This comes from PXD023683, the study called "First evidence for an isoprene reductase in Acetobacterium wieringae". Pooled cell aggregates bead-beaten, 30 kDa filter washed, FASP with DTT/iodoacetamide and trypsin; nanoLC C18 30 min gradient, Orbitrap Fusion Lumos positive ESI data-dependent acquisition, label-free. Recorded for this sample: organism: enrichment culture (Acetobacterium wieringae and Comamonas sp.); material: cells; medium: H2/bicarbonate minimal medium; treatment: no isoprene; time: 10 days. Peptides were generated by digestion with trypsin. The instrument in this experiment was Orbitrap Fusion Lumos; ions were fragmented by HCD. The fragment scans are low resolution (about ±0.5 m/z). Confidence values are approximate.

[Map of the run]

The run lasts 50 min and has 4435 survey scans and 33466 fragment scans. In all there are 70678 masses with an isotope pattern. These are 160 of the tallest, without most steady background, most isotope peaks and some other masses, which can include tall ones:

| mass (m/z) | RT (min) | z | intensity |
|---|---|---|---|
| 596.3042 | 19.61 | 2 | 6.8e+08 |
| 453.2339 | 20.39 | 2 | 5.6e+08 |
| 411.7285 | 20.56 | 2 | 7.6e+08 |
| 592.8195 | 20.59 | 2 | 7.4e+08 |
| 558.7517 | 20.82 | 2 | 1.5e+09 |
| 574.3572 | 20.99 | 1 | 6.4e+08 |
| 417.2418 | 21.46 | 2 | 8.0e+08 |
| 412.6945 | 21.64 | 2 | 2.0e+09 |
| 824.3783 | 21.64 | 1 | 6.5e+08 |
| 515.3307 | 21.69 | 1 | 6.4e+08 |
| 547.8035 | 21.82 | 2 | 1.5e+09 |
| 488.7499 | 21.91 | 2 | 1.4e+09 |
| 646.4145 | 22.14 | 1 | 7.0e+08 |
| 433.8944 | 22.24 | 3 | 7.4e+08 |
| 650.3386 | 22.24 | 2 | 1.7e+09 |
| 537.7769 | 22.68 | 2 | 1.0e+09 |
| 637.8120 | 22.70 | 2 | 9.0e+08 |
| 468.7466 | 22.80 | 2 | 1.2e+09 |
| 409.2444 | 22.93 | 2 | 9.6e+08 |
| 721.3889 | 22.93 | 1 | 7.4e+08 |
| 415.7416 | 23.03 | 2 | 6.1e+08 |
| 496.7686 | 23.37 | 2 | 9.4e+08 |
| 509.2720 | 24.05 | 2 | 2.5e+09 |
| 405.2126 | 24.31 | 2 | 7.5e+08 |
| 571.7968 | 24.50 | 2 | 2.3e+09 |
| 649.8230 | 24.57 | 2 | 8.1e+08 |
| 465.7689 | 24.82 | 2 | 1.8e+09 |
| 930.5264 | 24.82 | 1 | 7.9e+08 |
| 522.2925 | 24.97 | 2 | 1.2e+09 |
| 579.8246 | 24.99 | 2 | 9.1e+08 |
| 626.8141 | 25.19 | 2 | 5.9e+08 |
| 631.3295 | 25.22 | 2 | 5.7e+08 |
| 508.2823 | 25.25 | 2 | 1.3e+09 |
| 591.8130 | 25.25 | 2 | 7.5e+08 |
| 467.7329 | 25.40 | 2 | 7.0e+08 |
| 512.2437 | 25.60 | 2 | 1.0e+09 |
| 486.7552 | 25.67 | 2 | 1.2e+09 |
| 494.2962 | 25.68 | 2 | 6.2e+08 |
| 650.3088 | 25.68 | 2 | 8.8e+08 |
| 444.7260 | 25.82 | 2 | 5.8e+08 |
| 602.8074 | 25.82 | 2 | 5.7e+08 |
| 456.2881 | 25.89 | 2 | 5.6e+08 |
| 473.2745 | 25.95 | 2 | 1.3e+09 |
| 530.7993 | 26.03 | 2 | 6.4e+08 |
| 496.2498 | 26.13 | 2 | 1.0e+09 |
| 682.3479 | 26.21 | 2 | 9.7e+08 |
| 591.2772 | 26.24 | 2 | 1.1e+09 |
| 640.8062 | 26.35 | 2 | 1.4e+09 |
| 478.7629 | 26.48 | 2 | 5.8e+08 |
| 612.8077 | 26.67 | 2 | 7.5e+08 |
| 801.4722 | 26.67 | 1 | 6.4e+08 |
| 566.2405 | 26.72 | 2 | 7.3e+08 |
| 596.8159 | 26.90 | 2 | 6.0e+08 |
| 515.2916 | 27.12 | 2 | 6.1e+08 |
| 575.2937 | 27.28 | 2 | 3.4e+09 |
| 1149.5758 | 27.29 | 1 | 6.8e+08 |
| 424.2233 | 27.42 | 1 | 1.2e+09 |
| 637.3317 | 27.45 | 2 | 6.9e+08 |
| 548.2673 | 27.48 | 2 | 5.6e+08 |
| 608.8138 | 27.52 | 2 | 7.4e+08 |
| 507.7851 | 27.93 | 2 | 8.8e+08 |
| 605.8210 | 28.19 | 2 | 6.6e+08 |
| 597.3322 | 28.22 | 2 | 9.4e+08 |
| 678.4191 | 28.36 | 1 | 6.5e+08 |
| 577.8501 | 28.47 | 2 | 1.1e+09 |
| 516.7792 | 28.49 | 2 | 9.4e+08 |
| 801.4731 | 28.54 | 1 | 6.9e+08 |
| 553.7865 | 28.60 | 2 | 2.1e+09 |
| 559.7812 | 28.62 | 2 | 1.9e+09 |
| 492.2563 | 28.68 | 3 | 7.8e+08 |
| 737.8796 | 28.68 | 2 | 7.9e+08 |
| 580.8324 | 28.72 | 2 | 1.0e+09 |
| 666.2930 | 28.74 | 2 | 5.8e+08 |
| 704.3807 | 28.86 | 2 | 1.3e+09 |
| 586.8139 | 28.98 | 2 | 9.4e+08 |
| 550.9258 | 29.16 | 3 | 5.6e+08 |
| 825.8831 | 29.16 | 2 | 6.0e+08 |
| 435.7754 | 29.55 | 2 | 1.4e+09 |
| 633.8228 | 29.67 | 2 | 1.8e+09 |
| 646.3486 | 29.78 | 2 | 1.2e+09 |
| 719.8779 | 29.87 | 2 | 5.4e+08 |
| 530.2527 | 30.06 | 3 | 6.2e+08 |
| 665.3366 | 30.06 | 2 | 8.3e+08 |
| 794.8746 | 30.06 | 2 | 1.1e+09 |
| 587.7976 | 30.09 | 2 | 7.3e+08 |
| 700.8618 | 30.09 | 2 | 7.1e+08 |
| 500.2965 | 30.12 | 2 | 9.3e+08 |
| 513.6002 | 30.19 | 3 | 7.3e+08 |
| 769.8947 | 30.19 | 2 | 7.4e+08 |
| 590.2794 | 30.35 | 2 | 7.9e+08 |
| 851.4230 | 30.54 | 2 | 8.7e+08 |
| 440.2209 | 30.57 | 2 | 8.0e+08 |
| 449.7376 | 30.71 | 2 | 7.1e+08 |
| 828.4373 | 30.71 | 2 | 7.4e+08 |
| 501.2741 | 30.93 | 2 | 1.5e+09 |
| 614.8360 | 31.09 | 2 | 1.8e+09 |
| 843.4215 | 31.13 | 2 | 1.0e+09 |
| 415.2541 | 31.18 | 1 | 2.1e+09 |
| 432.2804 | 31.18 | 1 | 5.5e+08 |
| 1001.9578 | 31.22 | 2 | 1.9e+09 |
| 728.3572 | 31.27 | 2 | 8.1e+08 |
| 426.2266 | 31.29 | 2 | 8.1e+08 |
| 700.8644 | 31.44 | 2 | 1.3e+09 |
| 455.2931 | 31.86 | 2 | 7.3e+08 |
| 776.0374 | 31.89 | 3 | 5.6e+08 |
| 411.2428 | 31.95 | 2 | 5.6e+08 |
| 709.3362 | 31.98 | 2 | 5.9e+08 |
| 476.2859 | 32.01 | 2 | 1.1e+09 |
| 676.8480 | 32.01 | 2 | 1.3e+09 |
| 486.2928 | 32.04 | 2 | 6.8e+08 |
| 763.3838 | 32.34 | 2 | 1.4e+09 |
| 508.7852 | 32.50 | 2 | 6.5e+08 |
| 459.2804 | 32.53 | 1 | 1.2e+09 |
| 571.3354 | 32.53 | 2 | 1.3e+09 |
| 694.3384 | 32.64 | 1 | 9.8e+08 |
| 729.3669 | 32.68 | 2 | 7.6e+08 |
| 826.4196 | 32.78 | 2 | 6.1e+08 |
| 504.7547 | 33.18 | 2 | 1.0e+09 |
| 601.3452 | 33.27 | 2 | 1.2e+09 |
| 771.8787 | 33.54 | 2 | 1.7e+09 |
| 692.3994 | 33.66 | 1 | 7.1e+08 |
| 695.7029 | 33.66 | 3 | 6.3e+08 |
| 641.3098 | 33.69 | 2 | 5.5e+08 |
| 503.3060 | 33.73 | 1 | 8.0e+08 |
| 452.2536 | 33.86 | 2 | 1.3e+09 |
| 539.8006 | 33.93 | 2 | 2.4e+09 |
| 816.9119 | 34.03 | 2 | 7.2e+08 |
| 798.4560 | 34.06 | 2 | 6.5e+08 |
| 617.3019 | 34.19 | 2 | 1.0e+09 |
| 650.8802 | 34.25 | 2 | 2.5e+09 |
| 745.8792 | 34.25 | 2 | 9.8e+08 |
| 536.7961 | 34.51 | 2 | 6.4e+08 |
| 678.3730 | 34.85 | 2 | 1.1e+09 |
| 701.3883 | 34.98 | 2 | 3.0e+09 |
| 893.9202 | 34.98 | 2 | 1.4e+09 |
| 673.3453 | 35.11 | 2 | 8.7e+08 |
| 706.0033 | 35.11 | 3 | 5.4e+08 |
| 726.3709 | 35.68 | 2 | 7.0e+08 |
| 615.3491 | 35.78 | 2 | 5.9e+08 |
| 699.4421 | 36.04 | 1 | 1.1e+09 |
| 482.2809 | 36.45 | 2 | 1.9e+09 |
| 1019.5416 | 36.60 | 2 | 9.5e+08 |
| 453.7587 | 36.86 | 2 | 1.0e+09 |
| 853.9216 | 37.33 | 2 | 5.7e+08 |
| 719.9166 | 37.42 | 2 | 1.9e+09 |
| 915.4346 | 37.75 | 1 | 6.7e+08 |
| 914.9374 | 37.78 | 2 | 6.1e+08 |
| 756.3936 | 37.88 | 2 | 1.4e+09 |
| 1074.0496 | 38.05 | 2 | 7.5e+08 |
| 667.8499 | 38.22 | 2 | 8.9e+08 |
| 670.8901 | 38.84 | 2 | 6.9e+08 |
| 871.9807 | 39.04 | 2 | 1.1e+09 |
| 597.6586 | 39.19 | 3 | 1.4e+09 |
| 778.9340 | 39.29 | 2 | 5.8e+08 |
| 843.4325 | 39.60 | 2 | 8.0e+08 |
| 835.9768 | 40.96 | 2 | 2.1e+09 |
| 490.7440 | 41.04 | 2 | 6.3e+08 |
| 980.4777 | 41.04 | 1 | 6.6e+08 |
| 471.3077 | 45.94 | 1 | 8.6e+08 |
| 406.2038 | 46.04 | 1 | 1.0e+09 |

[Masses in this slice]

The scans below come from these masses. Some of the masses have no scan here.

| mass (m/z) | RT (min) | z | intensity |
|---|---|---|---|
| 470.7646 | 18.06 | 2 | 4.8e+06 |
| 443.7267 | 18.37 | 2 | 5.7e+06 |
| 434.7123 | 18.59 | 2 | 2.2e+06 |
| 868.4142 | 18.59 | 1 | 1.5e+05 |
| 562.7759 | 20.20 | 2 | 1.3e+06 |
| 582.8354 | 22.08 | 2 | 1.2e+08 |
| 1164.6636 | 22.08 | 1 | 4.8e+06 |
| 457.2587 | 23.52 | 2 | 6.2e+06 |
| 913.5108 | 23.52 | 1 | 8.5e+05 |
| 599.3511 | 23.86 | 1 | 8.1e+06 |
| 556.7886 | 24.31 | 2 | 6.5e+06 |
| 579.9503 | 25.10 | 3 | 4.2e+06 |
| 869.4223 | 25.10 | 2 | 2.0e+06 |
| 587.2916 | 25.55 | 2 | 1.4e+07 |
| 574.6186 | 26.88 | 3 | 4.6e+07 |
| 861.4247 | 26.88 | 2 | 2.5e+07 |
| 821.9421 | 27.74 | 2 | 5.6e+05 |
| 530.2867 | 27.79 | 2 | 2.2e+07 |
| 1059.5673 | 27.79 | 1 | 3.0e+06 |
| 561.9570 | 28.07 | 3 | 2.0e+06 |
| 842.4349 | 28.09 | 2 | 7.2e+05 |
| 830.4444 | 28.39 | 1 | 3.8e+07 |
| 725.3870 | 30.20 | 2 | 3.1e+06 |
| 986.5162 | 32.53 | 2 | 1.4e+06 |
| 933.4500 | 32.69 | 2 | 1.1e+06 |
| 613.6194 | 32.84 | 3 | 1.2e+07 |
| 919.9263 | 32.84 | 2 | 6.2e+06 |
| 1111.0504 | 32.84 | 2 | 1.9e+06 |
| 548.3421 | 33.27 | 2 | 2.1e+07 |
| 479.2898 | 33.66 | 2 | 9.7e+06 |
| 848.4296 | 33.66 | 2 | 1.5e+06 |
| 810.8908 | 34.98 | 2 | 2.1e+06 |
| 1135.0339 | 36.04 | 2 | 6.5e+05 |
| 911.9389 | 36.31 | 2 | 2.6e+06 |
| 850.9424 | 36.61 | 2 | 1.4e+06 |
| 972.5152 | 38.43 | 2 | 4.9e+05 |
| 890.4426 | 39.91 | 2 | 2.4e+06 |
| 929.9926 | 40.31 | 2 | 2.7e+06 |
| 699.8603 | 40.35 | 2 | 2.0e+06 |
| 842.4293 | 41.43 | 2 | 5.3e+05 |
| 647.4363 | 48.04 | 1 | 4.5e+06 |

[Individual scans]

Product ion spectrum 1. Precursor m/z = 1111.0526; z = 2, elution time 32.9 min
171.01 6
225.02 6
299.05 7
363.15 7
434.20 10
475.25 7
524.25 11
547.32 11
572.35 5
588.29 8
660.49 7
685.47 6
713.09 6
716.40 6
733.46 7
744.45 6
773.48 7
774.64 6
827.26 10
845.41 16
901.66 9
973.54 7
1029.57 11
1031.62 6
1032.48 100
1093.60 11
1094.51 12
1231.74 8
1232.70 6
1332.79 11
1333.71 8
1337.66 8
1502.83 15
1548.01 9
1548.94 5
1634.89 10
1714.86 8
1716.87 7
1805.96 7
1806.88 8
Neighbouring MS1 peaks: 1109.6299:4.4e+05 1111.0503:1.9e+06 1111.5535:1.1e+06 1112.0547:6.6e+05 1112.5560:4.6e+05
Candidate sequences:
1) GSVTAGNSSQTSDGAGALILASEK, 99%
Ion assignments: 363.15 = y3; 434.20 = y4; 547.32 = y5; 660.49 = y6; 733.46 = a9; 744.45 = b9-NH3; 773.48 = y7; 901.66 = y9; 973.54 = b11-NH3; 1029.57 = y11; 1231.74 = y13; 1332.79 = y14; 1333.71 = y14 iso1; 1548.01 = y16; 1548.94 = y16 iso1; 1634.89 = y17; 1805.96 = y19; 1806.88 = y19 iso1

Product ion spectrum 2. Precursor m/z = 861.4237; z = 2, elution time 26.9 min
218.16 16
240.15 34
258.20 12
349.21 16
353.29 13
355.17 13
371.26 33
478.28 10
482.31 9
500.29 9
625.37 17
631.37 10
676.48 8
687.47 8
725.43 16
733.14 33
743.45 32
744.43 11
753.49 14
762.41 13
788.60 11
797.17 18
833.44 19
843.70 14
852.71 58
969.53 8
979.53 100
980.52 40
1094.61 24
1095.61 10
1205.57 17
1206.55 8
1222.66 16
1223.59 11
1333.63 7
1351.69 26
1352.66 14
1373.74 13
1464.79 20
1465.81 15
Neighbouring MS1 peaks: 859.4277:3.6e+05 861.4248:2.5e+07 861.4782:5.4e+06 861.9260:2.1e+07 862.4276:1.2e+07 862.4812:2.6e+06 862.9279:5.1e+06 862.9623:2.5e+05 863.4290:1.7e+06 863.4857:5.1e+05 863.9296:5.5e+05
Candidate sequences:
1) EKLEQDPEKFEMAK, 99%
Ion assignments: 218.16 = y2; 240.15 = b2-H2O; 258.20 = b2; 349.21 = y3; 353.29 = b3-H2O; 371.26 = b3; 478.28 = y4; 482.31 = b4-H2O; 500.29 = b4; 625.37 = y5; 676.48 = y11(2+); 687.47 = b11(2+); 725.43 = b6-H2O; 733.14 = y12(2+); 743.45 = b6; 744.43 = b6 iso1; 753.49 = y6; 797.17 = y13(2+); 852.71 = p-H2O(2+); 969.53 = b8; 979.53 = y8; 980.52 = y8 iso1; 1094.61 = y9; 1095.61 = y9 iso1; 1205.57 = y10-NH3; 1206.55 = y10-NH3 iso1; 1222.66 = y10; 1223.59 = y10 iso1; 1333.63 = y11-H2O; 1351.69 = y11; 1352.66 = y11 iso1; 1373.74 = b11; 1464.79 = y12; 1465.81 = y12 iso1

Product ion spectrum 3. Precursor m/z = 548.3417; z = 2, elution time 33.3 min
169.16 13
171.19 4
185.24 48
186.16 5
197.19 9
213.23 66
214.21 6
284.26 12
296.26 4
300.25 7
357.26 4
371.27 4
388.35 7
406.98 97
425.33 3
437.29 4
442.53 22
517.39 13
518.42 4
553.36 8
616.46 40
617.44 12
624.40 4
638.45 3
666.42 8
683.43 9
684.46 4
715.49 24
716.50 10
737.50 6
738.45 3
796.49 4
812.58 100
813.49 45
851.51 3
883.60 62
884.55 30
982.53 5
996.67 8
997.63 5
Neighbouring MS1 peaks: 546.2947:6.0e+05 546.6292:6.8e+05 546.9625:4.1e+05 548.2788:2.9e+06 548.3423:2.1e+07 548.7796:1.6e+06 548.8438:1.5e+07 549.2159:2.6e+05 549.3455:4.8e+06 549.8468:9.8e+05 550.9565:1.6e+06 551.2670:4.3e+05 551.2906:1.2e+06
Candidate sequences:
1) VLAPVVEQLK, 99%
Ion assignments: 185.24 = a2; 213.23 = b2; 284.26 = b3; 371.27 = y3-NH3; 388.35 = y3; 406.98 = y7(2+); 442.53 = y8(2+); 517.39 = y4; 518.42 = y4 iso1; 616.46 = y5; 617.44 = y5 iso1; 715.49 = y6; 716.50 = y6 iso1; 812.58 = y7; 813.49 = y7 iso1; 883.60 = y8; 884.55 = y8 iso1; 996.67 = y9; 997.63 = y9 iso1

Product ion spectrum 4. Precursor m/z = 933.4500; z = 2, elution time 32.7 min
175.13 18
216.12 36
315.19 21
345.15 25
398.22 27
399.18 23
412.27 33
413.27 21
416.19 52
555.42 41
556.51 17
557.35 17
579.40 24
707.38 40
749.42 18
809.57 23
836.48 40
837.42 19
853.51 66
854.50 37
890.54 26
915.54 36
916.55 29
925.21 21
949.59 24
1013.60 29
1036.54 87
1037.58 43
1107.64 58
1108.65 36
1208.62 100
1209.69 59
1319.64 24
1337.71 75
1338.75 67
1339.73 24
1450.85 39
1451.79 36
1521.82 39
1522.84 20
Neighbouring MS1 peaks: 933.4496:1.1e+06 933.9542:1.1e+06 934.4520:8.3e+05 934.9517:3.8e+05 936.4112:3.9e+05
Candidate sequences:
1) NTEALETASLEQATMTR, 99%
Ion assignments: 175.13 = y1; 216.12 = b2; 345.15 = b3; 398.22 = b4-H2O; 416.19 = b4; 579.40 = y5; 707.38 = y6; 836.48 = y7; 837.42 = y7 iso1; 949.59 = y8; 1013.60 = b10-NH3; 1036.54 = y9; 1037.58 = y9 iso1; 1107.64 = y10; 1108.65 = y10 iso1; 1208.62 = y11; 1209.69 = y11 iso1; 1319.64 = y12-H2O; 1337.71 = y12; 1338.75 = y12 iso1; 1450.85 = y13; 1451.79 = y13 iso1; 1521.82 = y14; 1522.84 = y14 iso1

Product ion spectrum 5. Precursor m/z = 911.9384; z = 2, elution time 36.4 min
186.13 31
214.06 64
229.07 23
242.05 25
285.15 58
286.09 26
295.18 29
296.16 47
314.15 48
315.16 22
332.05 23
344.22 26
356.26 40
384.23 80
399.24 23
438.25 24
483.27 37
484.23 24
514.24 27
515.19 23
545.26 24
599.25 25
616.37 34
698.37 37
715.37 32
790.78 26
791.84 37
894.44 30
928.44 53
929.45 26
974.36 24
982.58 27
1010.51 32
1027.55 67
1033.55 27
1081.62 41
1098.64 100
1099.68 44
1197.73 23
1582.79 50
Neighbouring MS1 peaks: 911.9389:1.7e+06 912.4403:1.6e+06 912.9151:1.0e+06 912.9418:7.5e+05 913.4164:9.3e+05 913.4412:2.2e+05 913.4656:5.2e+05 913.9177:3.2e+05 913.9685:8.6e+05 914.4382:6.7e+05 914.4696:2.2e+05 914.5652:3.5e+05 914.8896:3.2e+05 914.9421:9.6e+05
Candidate sequences:
1) VANVVTNDDVAVEDSLY, 99%
Ion assignments: 285.15 = b3; 295.18 = y2; 356.26 = a4; 384.23 = b4; 483.27 = b5; 698.37 = b7; 928.44 = b9; 929.45 = b9 iso1; 1010.51 = y9; 1027.55 = b10; 1098.64 = b11; 1099.68 = b11 iso1; 1197.73 = b12

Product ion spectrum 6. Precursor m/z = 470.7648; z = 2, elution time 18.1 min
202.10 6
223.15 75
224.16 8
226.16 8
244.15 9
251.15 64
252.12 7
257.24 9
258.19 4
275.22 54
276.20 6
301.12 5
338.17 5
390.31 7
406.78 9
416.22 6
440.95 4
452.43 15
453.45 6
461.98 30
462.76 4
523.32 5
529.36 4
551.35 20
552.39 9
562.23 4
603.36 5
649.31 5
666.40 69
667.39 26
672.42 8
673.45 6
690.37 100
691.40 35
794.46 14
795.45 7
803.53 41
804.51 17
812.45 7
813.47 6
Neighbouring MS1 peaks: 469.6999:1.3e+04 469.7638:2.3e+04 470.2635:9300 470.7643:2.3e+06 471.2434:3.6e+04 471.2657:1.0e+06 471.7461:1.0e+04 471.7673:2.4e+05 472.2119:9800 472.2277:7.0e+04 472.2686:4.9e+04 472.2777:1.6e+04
Candidate sequences:
1) HISNVDKK, 99%
Ion assignments: 223.15 = a2; 251.15 = b2; 257.24 = y2-H2O; 275.22 = y2; 338.17 = b3; 390.31 = y3; 452.43 = b4; 461.98 = p-H2O(2+); 523.32 = a5; 551.35 = b5; 552.39 = b5 iso1; 603.36 = y5; 649.31 = b6-NH3; 666.40 = b6; 667.39 = b6 iso1; 672.42 = y6-H2O; 690.37 = y6; 691.40 = y6 iso1; 794.46 = b7; 795.45 = b7 iso1; 803.53 = y7; 804.51 = y7 iso1

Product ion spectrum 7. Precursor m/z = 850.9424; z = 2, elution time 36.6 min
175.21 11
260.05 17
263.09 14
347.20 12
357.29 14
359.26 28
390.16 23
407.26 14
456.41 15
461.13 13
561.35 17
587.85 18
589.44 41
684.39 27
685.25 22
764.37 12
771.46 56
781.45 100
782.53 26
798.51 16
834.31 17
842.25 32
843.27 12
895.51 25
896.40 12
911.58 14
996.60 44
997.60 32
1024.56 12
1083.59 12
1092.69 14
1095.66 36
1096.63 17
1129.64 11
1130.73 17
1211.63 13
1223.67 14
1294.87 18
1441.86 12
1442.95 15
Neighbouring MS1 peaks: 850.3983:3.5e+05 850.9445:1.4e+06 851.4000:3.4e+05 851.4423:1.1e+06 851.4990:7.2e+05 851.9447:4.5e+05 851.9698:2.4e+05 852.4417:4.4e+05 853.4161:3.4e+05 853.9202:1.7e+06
Candidate sequences:
1) QMFAQVTNPPIDALR, 99%
Ion assignments: 175.21 = y1; 260.05 = b2; 359.26 = y3; 390.16 = b3-NH3; 407.26 = b3; 461.13 = b4-NH3; 684.39 = y6; 764.37 = y7-NH3; 781.45 = y7; 782.53 = y7 iso1; 842.25 = p-H2O(2+); 895.51 = y8; 896.40 = y8 iso1; 996.60 = y9; 997.60 = y9 iso1; 1095.66 = y10; 1096.63 = y10 iso1; 1223.67 = y11; 1294.87 = y12; 1441.86 = y13

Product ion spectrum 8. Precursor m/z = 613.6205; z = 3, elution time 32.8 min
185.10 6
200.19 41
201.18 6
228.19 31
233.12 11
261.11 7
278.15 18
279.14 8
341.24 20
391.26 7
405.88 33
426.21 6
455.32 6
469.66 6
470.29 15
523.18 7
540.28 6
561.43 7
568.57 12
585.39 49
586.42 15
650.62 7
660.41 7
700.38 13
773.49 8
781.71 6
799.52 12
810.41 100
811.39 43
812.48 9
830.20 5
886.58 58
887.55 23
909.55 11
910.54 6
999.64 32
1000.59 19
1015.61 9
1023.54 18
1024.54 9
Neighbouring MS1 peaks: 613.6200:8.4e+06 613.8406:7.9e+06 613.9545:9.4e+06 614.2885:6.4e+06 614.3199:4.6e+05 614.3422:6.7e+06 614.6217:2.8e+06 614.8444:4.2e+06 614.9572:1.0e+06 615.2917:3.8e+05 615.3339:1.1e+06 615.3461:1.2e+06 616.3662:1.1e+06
Candidate sequences:
1) YNFDYLNVPQDHSAR, 99%
Ion assignments: 228.19 = y2-H2O; 261.11 = b2-NH3; 278.15 = b2; 405.88 = y7(2+); 455.32 = y8(2+); 470.29 = y4; 523.18 = b4-NH3; 540.28 = b4; 585.39 = y5; 586.42 = y5 iso1; 650.62 = y11(2+); 781.71 = y13(2+); 810.41 = y7; 811.39 = y7 iso1; 909.55 = y8; 910.54 = y8 iso1; 1023.54 = y9; 1024.54 = y9 iso1

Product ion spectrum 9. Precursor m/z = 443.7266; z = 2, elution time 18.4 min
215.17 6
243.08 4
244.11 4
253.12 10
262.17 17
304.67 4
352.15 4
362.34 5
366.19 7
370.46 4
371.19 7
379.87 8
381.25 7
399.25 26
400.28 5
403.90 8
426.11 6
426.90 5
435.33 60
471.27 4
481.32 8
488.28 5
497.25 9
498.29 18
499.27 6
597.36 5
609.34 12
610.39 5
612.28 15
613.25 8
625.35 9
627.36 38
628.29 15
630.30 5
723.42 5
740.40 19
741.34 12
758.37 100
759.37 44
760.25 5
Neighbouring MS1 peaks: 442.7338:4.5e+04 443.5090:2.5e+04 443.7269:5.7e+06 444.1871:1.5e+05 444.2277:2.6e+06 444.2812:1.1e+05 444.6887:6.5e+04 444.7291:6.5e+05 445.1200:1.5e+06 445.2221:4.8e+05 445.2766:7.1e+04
Candidate sequences:
1) KMEVHDK, 99%
Ion assignments: 243.08 = b2-NH3; 244.11 = y2-H2O; 262.17 = y2; 371.19 = b3-H2O; 379.87 = y6(2+); 381.25 = y3-H2O; 399.25 = y3; 400.28 = y3 iso1; 471.27 = b4-NH3; 481.32 = y4-NH3; 488.28 = b4; 498.29 = y4; 499.27 = y4 iso1; 597.36 = a5; 609.34 = y5-H2O; 625.35 = b5; 627.36 = y5; 628.29 = y5 iso1; 723.42 = b6-NH3; 740.40 = b6; 758.37 = y6; 759.37 = y6 iso1

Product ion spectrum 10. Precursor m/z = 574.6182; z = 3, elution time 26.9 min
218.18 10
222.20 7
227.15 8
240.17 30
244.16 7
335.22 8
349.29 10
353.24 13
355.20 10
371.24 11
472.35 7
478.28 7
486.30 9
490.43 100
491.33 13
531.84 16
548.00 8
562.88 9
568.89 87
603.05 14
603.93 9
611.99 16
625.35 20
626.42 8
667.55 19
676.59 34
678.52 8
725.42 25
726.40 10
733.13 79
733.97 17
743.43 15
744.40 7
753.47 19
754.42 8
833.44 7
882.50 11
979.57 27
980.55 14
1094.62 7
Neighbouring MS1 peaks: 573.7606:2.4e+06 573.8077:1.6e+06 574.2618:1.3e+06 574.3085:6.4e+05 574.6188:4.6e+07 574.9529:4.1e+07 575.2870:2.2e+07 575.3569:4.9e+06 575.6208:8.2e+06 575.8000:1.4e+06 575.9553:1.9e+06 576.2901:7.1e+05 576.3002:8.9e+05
Same neutral mass as scan 2, in a different charge state and at about the same time. Recurring here: that scan's y3, y4, y5, y6, y8, y9, y11(2+) and y12(2+).
Candidate sequences:
1) EKLEQDPEKFEMAK, 99%
Ion assignments: 218.18 = y2; 349.29 = y3; 353.24 = b3-H2O; 371.24 = b3; 472.35 = a4; 478.28 = y4; 490.43 = y8(2+); 531.84 = y13(3+); 548.00 = y9(2+); 568.89 = p-H2O(3+); 603.05 = y10-H2O(2+); 611.99 = y10(2+); 625.35 = y5; 626.42 = y5 iso1; 667.55 = y11-H2O(2+); 676.59 = y11(2+); 678.52 = b11-H2O(2+); 725.42 = b6-H2O; 733.13 = y12(2+); 743.43 = b6; 744.40 = b6 iso1; 753.47 = y6; 754.42 = y6 iso1; 882.50 = y7; 979.57 = y8; 980.55 = y8 iso1; 1094.62 = y9

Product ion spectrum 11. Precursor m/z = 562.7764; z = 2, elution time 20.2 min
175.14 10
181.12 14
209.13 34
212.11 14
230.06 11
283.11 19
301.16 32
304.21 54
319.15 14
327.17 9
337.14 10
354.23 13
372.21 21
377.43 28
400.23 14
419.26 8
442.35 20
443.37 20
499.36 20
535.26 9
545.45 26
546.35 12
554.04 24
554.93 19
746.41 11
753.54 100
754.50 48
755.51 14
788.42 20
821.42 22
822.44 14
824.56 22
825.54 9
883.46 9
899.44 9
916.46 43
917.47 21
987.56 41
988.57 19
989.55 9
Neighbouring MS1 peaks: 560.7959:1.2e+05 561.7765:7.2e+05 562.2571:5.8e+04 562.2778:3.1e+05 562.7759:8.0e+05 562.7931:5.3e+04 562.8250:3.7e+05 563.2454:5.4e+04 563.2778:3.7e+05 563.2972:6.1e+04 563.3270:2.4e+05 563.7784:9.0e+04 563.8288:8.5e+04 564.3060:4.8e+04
Candidate sequences:
1) HAQQQLDER, 99%
Ion assignments: 175.14 = y1; 181.12 = a2; 209.13 = b2; 304.21 = y2; 319.15 = b3-H2O; 337.14 = b3; 419.26 = y3; 554.04 = p-H2O(2+); 788.42 = y6; 821.42 = b7; 822.44 = b7 iso1; 899.44 = y7-NH3; 916.46 = y7; 917.47 = y7 iso1; 987.56 = y8; 988.57 = y8 iso1

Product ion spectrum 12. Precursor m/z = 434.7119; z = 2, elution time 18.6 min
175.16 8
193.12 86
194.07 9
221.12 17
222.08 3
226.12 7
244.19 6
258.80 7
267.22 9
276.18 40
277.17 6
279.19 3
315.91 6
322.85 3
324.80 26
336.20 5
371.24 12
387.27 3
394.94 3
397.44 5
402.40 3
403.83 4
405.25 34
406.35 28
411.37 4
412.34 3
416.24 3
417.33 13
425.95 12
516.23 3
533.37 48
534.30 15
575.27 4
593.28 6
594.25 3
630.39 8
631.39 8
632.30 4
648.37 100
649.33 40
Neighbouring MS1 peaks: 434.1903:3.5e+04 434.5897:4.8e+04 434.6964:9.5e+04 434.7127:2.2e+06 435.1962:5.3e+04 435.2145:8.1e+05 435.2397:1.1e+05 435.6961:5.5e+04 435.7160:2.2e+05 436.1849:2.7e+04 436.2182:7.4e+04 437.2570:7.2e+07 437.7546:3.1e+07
Candidate sequences:
1) GYDKETR, 99%
Ion assignments: 175.16 = y1; 193.12 = a2; 221.12 = b2; 267.22 = y4(2+); 276.18 = y2; 324.80 = y5(2+); 336.20 = b3; 387.27 = y3-H2O; 405.25 = y3; 425.95 = p-H2O(2+); 516.23 = y4-NH3; 533.37 = y4; 534.30 = y4 iso1; 575.27 = b5-H2O; 593.28 = b5; 594.25 = b5 iso1; 630.39 = y5-H2O; 631.39 = y5-NH3; 632.30 = y5-NH3 iso1; 648.37 = y5; 649.33 = y5 iso1

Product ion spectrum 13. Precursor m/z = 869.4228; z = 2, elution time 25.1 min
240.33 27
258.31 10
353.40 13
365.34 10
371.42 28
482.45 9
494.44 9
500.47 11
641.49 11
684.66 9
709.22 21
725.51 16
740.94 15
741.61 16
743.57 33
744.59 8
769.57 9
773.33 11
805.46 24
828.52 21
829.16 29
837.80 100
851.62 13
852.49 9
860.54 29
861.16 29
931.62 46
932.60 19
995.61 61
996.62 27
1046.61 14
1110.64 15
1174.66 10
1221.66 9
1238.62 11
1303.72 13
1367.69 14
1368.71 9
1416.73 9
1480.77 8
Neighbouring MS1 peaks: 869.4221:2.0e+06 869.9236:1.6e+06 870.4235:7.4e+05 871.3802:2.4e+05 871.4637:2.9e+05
Against scan 2, the neutral mass is about 16.00 Da heavier. The peaks in common include that scan's b2, b3, b4 and b6. Shifted by that mass: scan 2's y3 to 365.34, y4 to 494.44, y5 to 641.49, y6 to 769.57, y8 to 995.61.
Candidate sequences:
1) EKLEQDPEKFEM[+15.9949]AK, 99%
Ion assignments: 240.33 = b2-H2O; 258.31 = b2; 353.40 = b3-H2O; 365.34 = y3; 371.42 = b3; 482.45 = b4-H2O; 494.44 = y4; 500.47 = b4; 641.49 = y5; 684.66 = y11(2+); 725.51 = b6-H2O; 740.94 = y12(2+); 743.57 = b6; 744.59 = b6 iso1; 769.57 = y6; 860.54 = p-H2O(2+); 995.61 = y8; 996.62 = y8 iso1; 1110.64 = y9; 1221.66 = y10-NH3; 1238.62 = y10; 1367.69 = y11; 1368.71 = y11 iso1; 1480.77 = y12

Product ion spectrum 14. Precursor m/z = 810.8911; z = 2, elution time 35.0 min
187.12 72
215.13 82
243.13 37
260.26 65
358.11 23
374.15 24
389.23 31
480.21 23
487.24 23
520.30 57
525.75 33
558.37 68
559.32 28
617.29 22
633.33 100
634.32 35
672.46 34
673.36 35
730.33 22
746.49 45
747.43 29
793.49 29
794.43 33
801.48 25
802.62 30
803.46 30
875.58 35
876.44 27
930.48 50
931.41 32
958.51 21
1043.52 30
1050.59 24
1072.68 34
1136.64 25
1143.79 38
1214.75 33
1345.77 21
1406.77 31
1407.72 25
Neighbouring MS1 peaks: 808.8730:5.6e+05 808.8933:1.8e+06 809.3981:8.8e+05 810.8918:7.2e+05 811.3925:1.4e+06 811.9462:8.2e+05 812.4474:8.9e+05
Candidate sequences:
1) TLTDFLEENPQDAK, 90%
Ion assignments: 187.12 = a2; 215.13 = b2; 558.37 = y5; 559.32 = y5 iso1; 672.46 = y6; 673.36 = b6-H2O; 801.48 = y7; 930.48 = y8; 931.41 = y8 iso1; 1043.52 = y9; 1406.77 = y12; 1407.72 = y12 iso1

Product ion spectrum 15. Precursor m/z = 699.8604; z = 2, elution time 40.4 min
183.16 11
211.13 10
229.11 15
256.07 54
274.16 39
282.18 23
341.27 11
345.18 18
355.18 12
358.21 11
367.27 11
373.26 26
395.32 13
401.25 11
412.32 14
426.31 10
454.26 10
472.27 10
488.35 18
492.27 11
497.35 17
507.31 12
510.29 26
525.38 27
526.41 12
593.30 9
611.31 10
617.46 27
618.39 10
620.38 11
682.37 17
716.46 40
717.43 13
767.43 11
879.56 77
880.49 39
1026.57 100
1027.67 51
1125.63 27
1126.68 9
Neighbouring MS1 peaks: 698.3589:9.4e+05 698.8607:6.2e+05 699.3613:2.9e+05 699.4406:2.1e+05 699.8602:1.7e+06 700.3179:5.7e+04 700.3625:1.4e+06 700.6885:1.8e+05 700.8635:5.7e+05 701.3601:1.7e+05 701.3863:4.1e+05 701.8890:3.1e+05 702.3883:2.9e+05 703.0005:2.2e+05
Candidate sequences:
1) GSEVFYVEDLLK, 99%
Ion assignments: 256.07 = b3-H2O; 274.16 = b3; 345.18 = a4; 355.18 = b4-H2O; 373.26 = b4 or y3; 488.35 = y4; 492.27 = a5; 617.46 = y5; 618.39 = y5 iso1; 716.46 = y6; 717.43 = y6 iso1; 879.56 = y7; 880.49 = y7 iso1; 1026.57 = y8; 1027.67 = y8 iso1; 1125.63 = y9; 1126.68 = y9 iso1

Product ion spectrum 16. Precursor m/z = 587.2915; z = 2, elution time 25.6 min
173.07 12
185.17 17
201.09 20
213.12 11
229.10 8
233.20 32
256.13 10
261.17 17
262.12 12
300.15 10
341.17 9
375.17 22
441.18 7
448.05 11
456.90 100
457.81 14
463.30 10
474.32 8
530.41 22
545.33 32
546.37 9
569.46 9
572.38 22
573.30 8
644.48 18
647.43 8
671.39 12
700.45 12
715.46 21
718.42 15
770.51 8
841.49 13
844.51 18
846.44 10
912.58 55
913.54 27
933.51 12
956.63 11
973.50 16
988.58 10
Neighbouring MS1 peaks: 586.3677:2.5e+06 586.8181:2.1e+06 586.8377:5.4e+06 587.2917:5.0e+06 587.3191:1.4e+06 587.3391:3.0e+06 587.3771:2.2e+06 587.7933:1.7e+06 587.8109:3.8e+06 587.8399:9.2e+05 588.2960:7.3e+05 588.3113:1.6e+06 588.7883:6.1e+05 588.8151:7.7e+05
Candidate sequences:
1) AEEEAVAVAER, 99%
Ion assignments: 173.07 = a2; 201.09 = b2; 375.17 = y3; 441.18 = b4-H2O; 474.32 = y4; 545.33 = y5; 546.37 = y5 iso1; 644.48 = y6; 700.45 = b7; 715.46 = y7; 844.51 = y8; 973.50 = y9

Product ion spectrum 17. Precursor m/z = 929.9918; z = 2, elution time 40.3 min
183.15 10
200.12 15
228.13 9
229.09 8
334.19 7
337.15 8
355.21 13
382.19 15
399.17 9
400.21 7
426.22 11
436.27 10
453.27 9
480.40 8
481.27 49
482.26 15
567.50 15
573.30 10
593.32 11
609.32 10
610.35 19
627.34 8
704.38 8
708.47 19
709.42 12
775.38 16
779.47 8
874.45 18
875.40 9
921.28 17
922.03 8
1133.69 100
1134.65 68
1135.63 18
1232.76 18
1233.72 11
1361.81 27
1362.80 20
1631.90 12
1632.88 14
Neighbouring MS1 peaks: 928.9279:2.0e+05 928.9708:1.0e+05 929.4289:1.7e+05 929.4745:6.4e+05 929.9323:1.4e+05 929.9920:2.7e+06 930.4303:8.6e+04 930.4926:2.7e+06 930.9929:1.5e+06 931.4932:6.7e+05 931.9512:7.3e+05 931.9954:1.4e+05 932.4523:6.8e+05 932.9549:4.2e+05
Candidate sequences:
1) QVGNVEVPQEAFMAVLK, 90%
Ion assignments: 200.12 = a2; 228.13 = b2; 382.19 = b4-NH3; 399.17 = b4; 480.40 = b5-H2O; 481.27 = b5-NH3; 482.26 = b5-NH3 iso1; 567.50 = y10(2+); 609.32 = b6-H2O; 610.35 = b6-NH3; 627.34 = b6; 708.47 = y6 or b7-H2O; 779.47 = y7; 921.28 = p-H2O(2+); 1133.69 = y10; 1134.65 = y10 iso1; 1232.76 = y11; 1233.72 = y11 iso1; 1361.81 = y12; 1362.80 = y12 iso1; 1631.90 = y15; 1632.88 = y15 iso1

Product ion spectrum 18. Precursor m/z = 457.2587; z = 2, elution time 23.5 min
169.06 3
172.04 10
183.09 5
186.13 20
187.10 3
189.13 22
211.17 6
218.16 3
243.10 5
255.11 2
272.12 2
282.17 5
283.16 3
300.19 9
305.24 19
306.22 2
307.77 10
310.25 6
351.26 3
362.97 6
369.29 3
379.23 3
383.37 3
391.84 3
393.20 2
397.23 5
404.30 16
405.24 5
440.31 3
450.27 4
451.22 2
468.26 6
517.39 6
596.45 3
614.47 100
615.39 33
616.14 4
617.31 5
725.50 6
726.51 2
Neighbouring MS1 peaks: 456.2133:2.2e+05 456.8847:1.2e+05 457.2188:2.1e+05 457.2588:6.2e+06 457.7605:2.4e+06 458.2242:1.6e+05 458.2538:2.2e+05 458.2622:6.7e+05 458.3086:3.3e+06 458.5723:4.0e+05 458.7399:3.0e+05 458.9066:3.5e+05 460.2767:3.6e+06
Candidate sequences:
1) GGGQPIVSAK, 99%
Ion assignments: 172.04 = b3; 218.16 = y2; 272.12 = a4; 282.17 = b4-H2O; 300.19 = b4; 305.24 = y3; 307.77 = y6(2+); 369.29 = a5; 379.23 = b5-H2O; 397.23 = b5; 404.30 = y4; 405.24 = y4 iso1; 517.39 = y5; 596.45 = y6-H2O; 614.47 = y6; 615.39 = y6 iso1; 725.50 = y7-NH3; 726.51 = y7-NH3 iso1

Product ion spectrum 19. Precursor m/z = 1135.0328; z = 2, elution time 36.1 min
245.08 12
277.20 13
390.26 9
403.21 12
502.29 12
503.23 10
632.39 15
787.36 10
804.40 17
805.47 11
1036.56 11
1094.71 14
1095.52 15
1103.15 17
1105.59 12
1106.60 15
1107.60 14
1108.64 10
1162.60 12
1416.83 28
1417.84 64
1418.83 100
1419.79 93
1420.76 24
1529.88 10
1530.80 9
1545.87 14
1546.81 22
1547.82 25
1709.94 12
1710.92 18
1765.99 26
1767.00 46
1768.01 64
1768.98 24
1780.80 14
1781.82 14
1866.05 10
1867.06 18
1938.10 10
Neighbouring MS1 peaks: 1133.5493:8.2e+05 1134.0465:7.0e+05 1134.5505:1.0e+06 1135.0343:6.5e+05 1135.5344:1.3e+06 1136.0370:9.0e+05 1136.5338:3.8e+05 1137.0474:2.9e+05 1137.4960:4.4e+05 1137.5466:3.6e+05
Candidate sequences:
1) YLLVN[+0.9840]GQGNFGSVDGDSPAAMR, 70%
2) YLLVNGQGN[+0.9840]FGSVDGDSPAAMR, 15%
3) another sequence or form, 15%
Positional isomers that this scan does not fully resolve.
Ion assignments (top candidate): 277.20 = b2; 390.26 = b3; 632.39 = y6; 787.36 = y8-NH3; 804.40 = y8; 805.47 = y8 iso1; 1105.59 = y11; 1107.60 = b10; 1108.64 = b10 iso1; 1162.60 = y12; 1780.80 = y18; 1781.82 = y18 iso1

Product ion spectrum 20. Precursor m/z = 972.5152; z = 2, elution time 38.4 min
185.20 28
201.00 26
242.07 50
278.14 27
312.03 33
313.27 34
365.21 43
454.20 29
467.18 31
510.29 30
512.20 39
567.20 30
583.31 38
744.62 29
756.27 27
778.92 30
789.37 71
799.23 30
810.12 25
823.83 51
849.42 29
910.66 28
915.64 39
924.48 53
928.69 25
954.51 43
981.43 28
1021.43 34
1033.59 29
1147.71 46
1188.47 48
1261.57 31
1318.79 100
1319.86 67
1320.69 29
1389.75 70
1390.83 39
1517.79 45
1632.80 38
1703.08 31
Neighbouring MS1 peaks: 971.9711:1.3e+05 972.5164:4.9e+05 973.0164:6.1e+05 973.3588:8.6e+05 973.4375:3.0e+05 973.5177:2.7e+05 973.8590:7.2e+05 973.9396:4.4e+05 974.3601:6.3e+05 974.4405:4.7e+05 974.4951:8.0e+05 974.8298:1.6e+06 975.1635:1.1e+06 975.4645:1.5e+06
Candidate sequences:
1) VLVDQAGNTMQEVVTAIR, 90%
Ion assignments: 185.20 = a2; 312.03 = b3; 915.64 = y8; 1147.71 = y10; 1261.57 = y11; 1318.79 = y12; 1319.86 = y12 iso1; 1389.75 = y13; 1390.83 = y13 iso1; 1517.79 = y14; 1632.80 = y15

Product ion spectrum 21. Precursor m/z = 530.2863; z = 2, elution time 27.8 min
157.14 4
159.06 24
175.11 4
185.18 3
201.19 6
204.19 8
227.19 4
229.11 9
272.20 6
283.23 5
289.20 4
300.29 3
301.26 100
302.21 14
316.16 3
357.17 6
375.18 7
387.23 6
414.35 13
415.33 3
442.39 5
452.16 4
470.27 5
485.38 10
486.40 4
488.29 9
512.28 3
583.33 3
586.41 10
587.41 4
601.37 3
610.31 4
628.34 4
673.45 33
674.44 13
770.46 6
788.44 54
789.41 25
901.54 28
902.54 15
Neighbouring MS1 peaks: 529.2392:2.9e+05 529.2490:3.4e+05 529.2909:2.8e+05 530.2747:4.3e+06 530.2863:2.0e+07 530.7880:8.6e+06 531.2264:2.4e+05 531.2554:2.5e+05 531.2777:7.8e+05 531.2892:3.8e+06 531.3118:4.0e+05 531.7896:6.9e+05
Candidate sequences:
1) SALDSTALPGK, 99%
Ion assignments: 159.06 = b2; 204.19 = y2; 272.20 = b3; 283.23 = y3-H2O; 301.26 = y3; 387.23 = b4; 414.35 = y4; 415.33 = y4 iso1; 485.38 = y5; 486.40 = y5 iso1; 586.41 = y6; 587.41 = y6 iso1; 628.34 = b7-H2O; 673.45 = y7; 674.44 = y7 iso1; 770.46 = y8-H2O; 788.44 = y8; 789.41 = y8 iso1; 901.54 = y9; 902.54 = y9 iso1

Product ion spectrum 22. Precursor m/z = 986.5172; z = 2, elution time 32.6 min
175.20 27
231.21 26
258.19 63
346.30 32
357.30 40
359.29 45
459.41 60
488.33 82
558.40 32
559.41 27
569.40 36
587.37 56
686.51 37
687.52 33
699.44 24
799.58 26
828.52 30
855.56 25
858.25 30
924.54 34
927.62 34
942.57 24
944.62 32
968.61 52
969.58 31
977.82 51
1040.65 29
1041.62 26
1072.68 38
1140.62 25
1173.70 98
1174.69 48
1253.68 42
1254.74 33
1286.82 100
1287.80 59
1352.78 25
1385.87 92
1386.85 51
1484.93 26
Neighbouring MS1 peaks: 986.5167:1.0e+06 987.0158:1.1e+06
Candidate sequences:
1) TEQEVVLTQQEEVLAQK, 99%
Ion assignments: 231.21 = b2; 346.30 = y3; 359.29 = b3; 459.41 = y4; 488.33 = b4; 558.40 = y5; 569.40 = b5-H2O; 587.37 = b5; 686.51 = b6; 687.52 = y6; 799.58 = b7; 944.62 = y8; 977.82 = p-H2O(2+); 1072.68 = y9; 1173.70 = y10; 1174.69 = y10 iso1; 1286.82 = y11; 1287.80 = y11 iso1; 1385.87 = y12; 1386.85 = y12 iso1; 1484.93 = y13

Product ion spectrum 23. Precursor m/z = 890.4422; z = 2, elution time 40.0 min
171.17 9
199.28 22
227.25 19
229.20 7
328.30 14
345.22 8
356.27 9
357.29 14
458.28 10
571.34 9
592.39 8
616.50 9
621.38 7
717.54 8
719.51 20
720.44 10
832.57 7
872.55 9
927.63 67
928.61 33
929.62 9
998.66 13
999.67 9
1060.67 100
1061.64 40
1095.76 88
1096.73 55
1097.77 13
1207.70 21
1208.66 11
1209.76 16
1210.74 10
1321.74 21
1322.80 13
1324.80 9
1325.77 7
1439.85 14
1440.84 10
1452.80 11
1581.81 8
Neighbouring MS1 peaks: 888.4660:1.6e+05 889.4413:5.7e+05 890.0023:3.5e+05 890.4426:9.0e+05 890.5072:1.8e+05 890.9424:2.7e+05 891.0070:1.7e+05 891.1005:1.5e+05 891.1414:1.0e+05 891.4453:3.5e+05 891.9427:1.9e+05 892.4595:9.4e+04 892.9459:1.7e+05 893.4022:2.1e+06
Candidate sequences:
1) VVEMNFPMISLSQER, 99%
Ion assignments: 171.17 = a2; 199.28 = b2; 328.30 = b3; 719.51 = y6; 720.44 = b6; 832.57 = y7; 1060.67 = y9; 1207.70 = y10; 1208.66 = y10 iso1; 1321.74 = y11; 1322.80 = y11 iso1; 1452.80 = y12; 1581.81 = y13

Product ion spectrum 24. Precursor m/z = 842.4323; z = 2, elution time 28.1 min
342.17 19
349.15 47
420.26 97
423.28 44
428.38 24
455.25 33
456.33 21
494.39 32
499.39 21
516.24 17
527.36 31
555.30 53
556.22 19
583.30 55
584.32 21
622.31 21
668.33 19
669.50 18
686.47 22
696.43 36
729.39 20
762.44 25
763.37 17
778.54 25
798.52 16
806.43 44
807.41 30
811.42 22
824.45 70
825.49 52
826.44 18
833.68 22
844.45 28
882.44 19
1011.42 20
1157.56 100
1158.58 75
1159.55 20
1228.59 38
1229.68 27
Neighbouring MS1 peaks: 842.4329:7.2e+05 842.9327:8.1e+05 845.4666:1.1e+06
Candidate sequences:
1) KVEVAPGSMVMHAAEK, 90%
Ion assignments: 428.38 = a4; 456.33 = b4; 499.39 = a5; 527.36 = b5; 555.30 = y5; 556.22 = y5 iso1; 668.33 = y6-H2O; 686.47 = y6; 778.54 = y15(2+); 833.68 = p-H2O(2+); 882.44 = b9-NH3; 1157.56 = y11; 1158.58 = y11 iso1; 1228.59 = y12; 1229.68 = y12 iso1

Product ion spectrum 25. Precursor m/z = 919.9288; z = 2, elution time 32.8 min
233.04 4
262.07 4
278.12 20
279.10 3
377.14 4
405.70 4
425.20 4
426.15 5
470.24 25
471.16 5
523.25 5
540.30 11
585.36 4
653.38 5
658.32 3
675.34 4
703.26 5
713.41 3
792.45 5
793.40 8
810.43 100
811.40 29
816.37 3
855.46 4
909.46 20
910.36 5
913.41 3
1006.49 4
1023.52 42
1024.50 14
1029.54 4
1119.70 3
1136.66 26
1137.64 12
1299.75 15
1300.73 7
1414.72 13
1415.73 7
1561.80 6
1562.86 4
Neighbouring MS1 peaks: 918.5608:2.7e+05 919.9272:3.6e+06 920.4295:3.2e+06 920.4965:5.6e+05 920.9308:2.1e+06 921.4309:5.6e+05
The same neutral mass as scan 8, in a different charge state and at about the same time. Recurring here: scan 8's b2, b4, y4, y5, y7, y7(2+), y8 and y9.
Candidate sequences:
1) YNFDYLNVPQDHSAR, 99%
Ion assignments: 278.12 = b2; 405.70 = y7(2+); 425.20 = b3; 470.24 = y4; 471.16 = y4 iso1; 523.25 = b4-NH3; 540.30 = b4; 585.36 = y5; 675.34 = a5; 703.26 = b5; 713.41 = y6; 792.45 = y7-H2O; 793.40 = y7-NH3; 810.43 = y7; 811.40 = y7 iso1; 816.37 = b6; 909.46 = y8; 910.36 = y8 iso1; 913.41 = b7-NH3; 1006.49 = y9-NH3; 1023.52 = y9; 1024.50 = y9 iso1; 1029.54 = b8; 1119.70 = y10-NH3; 1136.66 = y10; 1137.64 = y10 iso1; 1299.75 = y11; 1300.73 = y11 iso1; 1414.72 = y12; 1415.73 = y12 iso1; 1561.80 = y13; 1562.86 = y13 iso1

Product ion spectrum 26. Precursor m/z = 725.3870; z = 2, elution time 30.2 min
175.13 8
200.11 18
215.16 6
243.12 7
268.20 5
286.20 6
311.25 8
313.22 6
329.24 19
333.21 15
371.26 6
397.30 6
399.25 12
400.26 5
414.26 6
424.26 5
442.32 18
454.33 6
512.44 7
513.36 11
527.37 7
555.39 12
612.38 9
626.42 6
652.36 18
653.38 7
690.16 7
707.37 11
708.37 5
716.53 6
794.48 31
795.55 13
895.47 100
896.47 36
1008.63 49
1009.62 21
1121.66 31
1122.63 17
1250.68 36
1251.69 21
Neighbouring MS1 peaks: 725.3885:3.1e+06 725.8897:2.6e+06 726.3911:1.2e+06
Candidate sequences:
1) AKELITAAGFDASR, 99%
Ion assignments: 175.13 = y1; 200.11 = b2; 311.25 = b3-H2O; 329.24 = b3; 333.21 = y3; 414.26 = a4; 424.26 = b4-H2O; 442.32 = b4; 527.37 = a5; 555.39 = b5; 652.36 = y6; 653.38 = y6 iso1; 690.16 = y13(2+); 716.53 = p-H2O(2+); 794.48 = y8; 795.55 = y8 iso1; 895.47 = y9; 896.47 = y9 iso1; 1008.63 = y10; 1009.62 = y10 iso1; 1121.66 = y11; 1122.63 = y11 iso1; 1250.68 = y12; 1251.69 = y12 iso1

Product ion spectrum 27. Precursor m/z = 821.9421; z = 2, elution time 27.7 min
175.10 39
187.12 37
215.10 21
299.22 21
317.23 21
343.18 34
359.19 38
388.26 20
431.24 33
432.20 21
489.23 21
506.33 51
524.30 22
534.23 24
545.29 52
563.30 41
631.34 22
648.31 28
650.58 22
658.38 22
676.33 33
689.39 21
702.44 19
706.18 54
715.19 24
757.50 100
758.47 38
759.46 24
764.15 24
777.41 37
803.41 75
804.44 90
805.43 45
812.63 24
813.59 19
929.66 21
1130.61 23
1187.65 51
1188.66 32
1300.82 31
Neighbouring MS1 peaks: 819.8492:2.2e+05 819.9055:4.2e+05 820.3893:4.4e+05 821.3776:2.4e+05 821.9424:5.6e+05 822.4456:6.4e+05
Candidate sequences:
1) TIQLGNSGLGAGSKPDK, 99%
Ion assignments: 187.12 = a2; 215.10 = b2; 343.18 = b3; 359.19 = y3; 631.34 = y6; 702.44 = y7; 715.19 = y15(2+); 759.46 = y8; 929.66 = y10; 1130.61 = y12; 1187.65 = y13; 1188.66 = y13 iso1; 1300.82 = y14

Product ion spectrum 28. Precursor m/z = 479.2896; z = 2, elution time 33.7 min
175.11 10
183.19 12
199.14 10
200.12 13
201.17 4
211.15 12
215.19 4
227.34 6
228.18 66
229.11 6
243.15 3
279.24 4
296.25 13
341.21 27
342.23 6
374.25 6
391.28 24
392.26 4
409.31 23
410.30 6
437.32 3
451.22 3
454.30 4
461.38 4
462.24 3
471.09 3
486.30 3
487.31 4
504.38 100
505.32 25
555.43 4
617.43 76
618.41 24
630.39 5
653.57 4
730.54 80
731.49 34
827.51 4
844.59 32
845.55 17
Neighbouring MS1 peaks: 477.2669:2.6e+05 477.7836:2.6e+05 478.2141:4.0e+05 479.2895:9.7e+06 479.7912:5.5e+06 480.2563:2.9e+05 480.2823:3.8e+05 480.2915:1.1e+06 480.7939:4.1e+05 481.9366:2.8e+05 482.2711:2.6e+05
Candidate sequences:
1) LNLILSER, 99%
Ion assignments: 175.11 = y1; 200.12 = a2; 211.15 = b2-NH3; 228.18 = b2; 341.21 = b3; 374.25 = y3-NH3; 391.28 = y3; 392.26 = y3 iso1; 437.32 = b4-NH3; 454.30 = b4; 486.30 = y4-H2O; 487.31 = y4-NH3; 504.38 = y4; 505.32 = y4 iso1; 617.43 = y5; 618.41 = y5 iso1; 730.54 = y6; 731.49 = y6 iso1; 827.51 = y7-NH3; 844.59 = y7; 845.55 = y7 iso1

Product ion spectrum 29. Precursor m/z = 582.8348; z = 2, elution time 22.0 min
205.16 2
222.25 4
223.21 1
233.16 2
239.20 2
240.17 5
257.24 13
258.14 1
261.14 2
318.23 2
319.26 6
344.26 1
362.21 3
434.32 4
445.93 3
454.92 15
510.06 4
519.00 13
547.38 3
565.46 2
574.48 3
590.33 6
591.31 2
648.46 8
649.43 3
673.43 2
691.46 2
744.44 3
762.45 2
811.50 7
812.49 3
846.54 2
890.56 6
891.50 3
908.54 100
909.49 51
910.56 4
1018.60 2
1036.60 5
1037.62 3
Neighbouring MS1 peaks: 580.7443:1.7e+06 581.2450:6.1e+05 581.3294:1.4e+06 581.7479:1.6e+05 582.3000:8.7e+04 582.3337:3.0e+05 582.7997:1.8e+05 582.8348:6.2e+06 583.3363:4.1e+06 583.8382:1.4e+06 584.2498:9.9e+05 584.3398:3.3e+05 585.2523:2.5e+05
Candidate sequences:
1) KKPYTIDTAK, 99%
Ion assignments: 239.20 = b2-H2O; 240.17 = b2-NH3; 257.24 = b2; 319.26 = y3; 434.32 = y4; 454.92 = y8(2+); 519.00 = y9(2+); 547.38 = y5; 590.33 = a5; 648.46 = y6; 649.43 = y6 iso1; 811.50 = y7; 812.49 = y7 iso1; 846.54 = b7; 890.56 = y8-H2O; 908.54 = y8; 909.49 = y8 iso1; 1036.60 = y9; 1037.62 = y9 iso1

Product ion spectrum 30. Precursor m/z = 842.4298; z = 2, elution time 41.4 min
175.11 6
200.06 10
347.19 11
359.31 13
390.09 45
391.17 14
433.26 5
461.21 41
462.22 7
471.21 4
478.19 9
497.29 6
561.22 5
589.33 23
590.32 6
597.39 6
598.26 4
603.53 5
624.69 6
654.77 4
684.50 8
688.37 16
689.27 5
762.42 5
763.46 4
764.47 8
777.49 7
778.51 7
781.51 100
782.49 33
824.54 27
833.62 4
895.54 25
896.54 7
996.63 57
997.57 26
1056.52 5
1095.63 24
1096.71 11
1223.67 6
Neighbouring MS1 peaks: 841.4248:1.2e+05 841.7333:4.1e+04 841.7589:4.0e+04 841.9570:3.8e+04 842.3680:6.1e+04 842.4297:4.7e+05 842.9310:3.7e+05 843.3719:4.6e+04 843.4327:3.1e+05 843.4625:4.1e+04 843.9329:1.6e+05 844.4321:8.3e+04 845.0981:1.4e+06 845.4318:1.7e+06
Relative to scan 7, this peptide measures about 17.03 Da lighter. Recurring here: that scan's y1, y3, y6, y7, y8, y9, y10 and y11. Shifted by that mass: scan 7's b3 to 390.09.
Candidate sequences:
1) [-17.0265]-QMFAQVTNPPIDALR, 99%
Ion assignments: 175.11 = y1; 359.31 = y3; 390.09 = b3; 391.17 = b3 iso1; 433.26 = a4; 461.21 = b4; 462.22 = b4 iso1; 561.22 = a5; 589.33 = b5; 590.32 = b5 iso1; 603.53 = y11-H2O(2+); 684.50 = y6; 688.37 = b6; 689.27 = b6 iso1; 764.47 = y7-NH3; 781.51 = y7; 782.49 = y7 iso1; 833.62 = p-H2O(2+); 895.54 = y8; 896.54 = y8 iso1; 996.63 = y9; 997.57 = y9 iso1; 1095.63 = y10; 1096.71 = y10 iso1; 1223.67 = y11

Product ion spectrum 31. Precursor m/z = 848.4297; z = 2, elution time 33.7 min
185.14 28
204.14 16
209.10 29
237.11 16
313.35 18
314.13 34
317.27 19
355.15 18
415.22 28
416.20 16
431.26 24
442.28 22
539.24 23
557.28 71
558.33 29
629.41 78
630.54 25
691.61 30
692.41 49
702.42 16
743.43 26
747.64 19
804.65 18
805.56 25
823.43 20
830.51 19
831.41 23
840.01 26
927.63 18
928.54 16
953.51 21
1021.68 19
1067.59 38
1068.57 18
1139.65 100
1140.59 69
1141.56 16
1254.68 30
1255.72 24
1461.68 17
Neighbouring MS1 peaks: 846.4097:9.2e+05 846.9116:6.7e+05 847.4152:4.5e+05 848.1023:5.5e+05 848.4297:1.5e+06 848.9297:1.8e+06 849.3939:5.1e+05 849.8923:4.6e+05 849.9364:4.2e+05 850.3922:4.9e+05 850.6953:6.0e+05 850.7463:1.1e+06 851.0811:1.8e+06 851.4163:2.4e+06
Candidate sequences:
1) SPEKDPDALNPTNLGK, 99%
Ion assignments: 185.14 = b2; 204.14 = y2; 314.13 = b3; 317.27 = y3; 431.26 = y4; 442.28 = b4; 539.24 = b5-H2O; 557.28 = b5; 558.33 = b5 iso1; 629.41 = y6; 630.54 = y6 iso1; 743.43 = y7; 823.43 = b8-NH3; 927.63 = y9; 953.51 = b9; 1067.59 = b10; 1068.57 = b10 iso1; 1139.65 = y11; 1140.59 = y11 iso1; 1254.68 = y12; 1255.72 = y12 iso1

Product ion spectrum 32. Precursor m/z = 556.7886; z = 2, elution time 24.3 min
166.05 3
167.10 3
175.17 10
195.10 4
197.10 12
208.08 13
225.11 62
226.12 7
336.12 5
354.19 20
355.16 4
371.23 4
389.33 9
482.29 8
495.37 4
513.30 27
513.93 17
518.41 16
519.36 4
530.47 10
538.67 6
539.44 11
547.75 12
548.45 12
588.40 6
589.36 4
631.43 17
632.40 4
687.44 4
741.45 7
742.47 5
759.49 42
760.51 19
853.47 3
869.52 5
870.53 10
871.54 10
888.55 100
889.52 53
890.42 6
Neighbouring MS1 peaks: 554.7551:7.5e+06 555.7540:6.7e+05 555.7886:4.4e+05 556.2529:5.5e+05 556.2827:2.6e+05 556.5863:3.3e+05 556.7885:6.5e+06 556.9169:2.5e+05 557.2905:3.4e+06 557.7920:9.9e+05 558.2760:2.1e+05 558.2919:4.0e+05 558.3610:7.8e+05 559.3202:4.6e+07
Candidate sequences:
1) SHEQLETIR, 99%
Ion assignments: 175.17 = y1; 197.10 = a2; 208.08 = b2-NH3; 225.11 = b2; 336.12 = b3-H2O; 354.19 = b3; 355.16 = b3 iso1; 389.33 = y3; 482.29 = b4; 513.30 = y8(2+); 518.41 = y4; 519.36 = y4 iso1; 547.75 = p-H2O(2+); 631.43 = y5; 632.40 = y5 iso1; 741.45 = y6-H2O; 759.49 = y6; 760.51 = y6 iso1; 870.53 = y7-H2O; 888.55 = y7; 889.52 = y7 iso1

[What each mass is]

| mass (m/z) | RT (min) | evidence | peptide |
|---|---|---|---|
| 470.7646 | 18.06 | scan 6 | HISNVDKK |
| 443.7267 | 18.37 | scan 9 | KMEVHDK |
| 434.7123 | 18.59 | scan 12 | GYDKETR |
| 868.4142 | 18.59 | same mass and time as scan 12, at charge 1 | GYDKETR |
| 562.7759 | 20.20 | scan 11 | HAQQQLDER |
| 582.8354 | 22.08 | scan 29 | KKPYTIDTAK |
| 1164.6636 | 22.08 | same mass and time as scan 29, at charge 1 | KKPYTIDTAK |
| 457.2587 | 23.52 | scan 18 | GGGQPIVSAK |
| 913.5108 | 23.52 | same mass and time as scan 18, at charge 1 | GGGQPIVSAK |
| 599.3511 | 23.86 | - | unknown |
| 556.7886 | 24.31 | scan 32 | SHEQLETIR |
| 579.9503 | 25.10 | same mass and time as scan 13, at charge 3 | EKLEQDPEKFEM[+15.9949]AK |
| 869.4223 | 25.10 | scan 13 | EKLEQDPEKFEM[+15.9949]AK |
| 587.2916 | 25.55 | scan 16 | AEEEAVAVAER |
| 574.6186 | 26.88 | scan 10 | EKLEQDPEKFEMAK |
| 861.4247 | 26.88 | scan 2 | EKLEQDPEKFEMAK |
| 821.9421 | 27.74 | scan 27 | TIQLGNSGLGAGSKPDK |
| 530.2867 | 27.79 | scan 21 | SALDSTALPGK |
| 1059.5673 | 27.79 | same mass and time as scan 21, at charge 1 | SALDSTALPGK |
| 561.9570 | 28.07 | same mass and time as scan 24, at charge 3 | KVEVAPGSMVMHAAEK |
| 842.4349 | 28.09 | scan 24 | KVEVAPGSMVMHAAEK |
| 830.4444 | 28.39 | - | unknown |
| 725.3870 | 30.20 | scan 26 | AKELITAAGFDASR |
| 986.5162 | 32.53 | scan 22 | TEQEVVLTQQEEVLAQK |
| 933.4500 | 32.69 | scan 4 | NTEALETASLEQATMTR |
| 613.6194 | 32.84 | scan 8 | YNFDYLNVPQDHSAR |
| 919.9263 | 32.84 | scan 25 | YNFDYLNVPQDHSAR |
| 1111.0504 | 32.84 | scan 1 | GSVTAGNSSQTSDGAGALILASEK |
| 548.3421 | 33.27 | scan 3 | VLAPVVEQLK |
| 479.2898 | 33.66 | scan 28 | LNLILSER |
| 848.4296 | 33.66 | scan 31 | SPEKDPDALNPTNLGK |
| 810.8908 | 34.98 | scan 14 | TLTDFLEENPQDAK |
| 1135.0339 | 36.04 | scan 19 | YLLVN[+0.9840]GQGNFGSVDGDSPAAMR (site uncertain) |
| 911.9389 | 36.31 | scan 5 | VANVVTNDDVAVEDSLY |
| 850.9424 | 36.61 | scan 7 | QMFAQVTNPPIDALR |
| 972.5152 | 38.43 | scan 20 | VLVDQAGNTMQEVVTAIR |
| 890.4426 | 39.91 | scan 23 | VVEMNFPMISLSQER |
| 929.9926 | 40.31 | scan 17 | QVGNVEVPQEAFMAVLK |
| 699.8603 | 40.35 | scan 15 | GSEVFYVEDLLK |
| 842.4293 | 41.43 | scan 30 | [-17.0265]-QMFAQVTNPPIDALR |
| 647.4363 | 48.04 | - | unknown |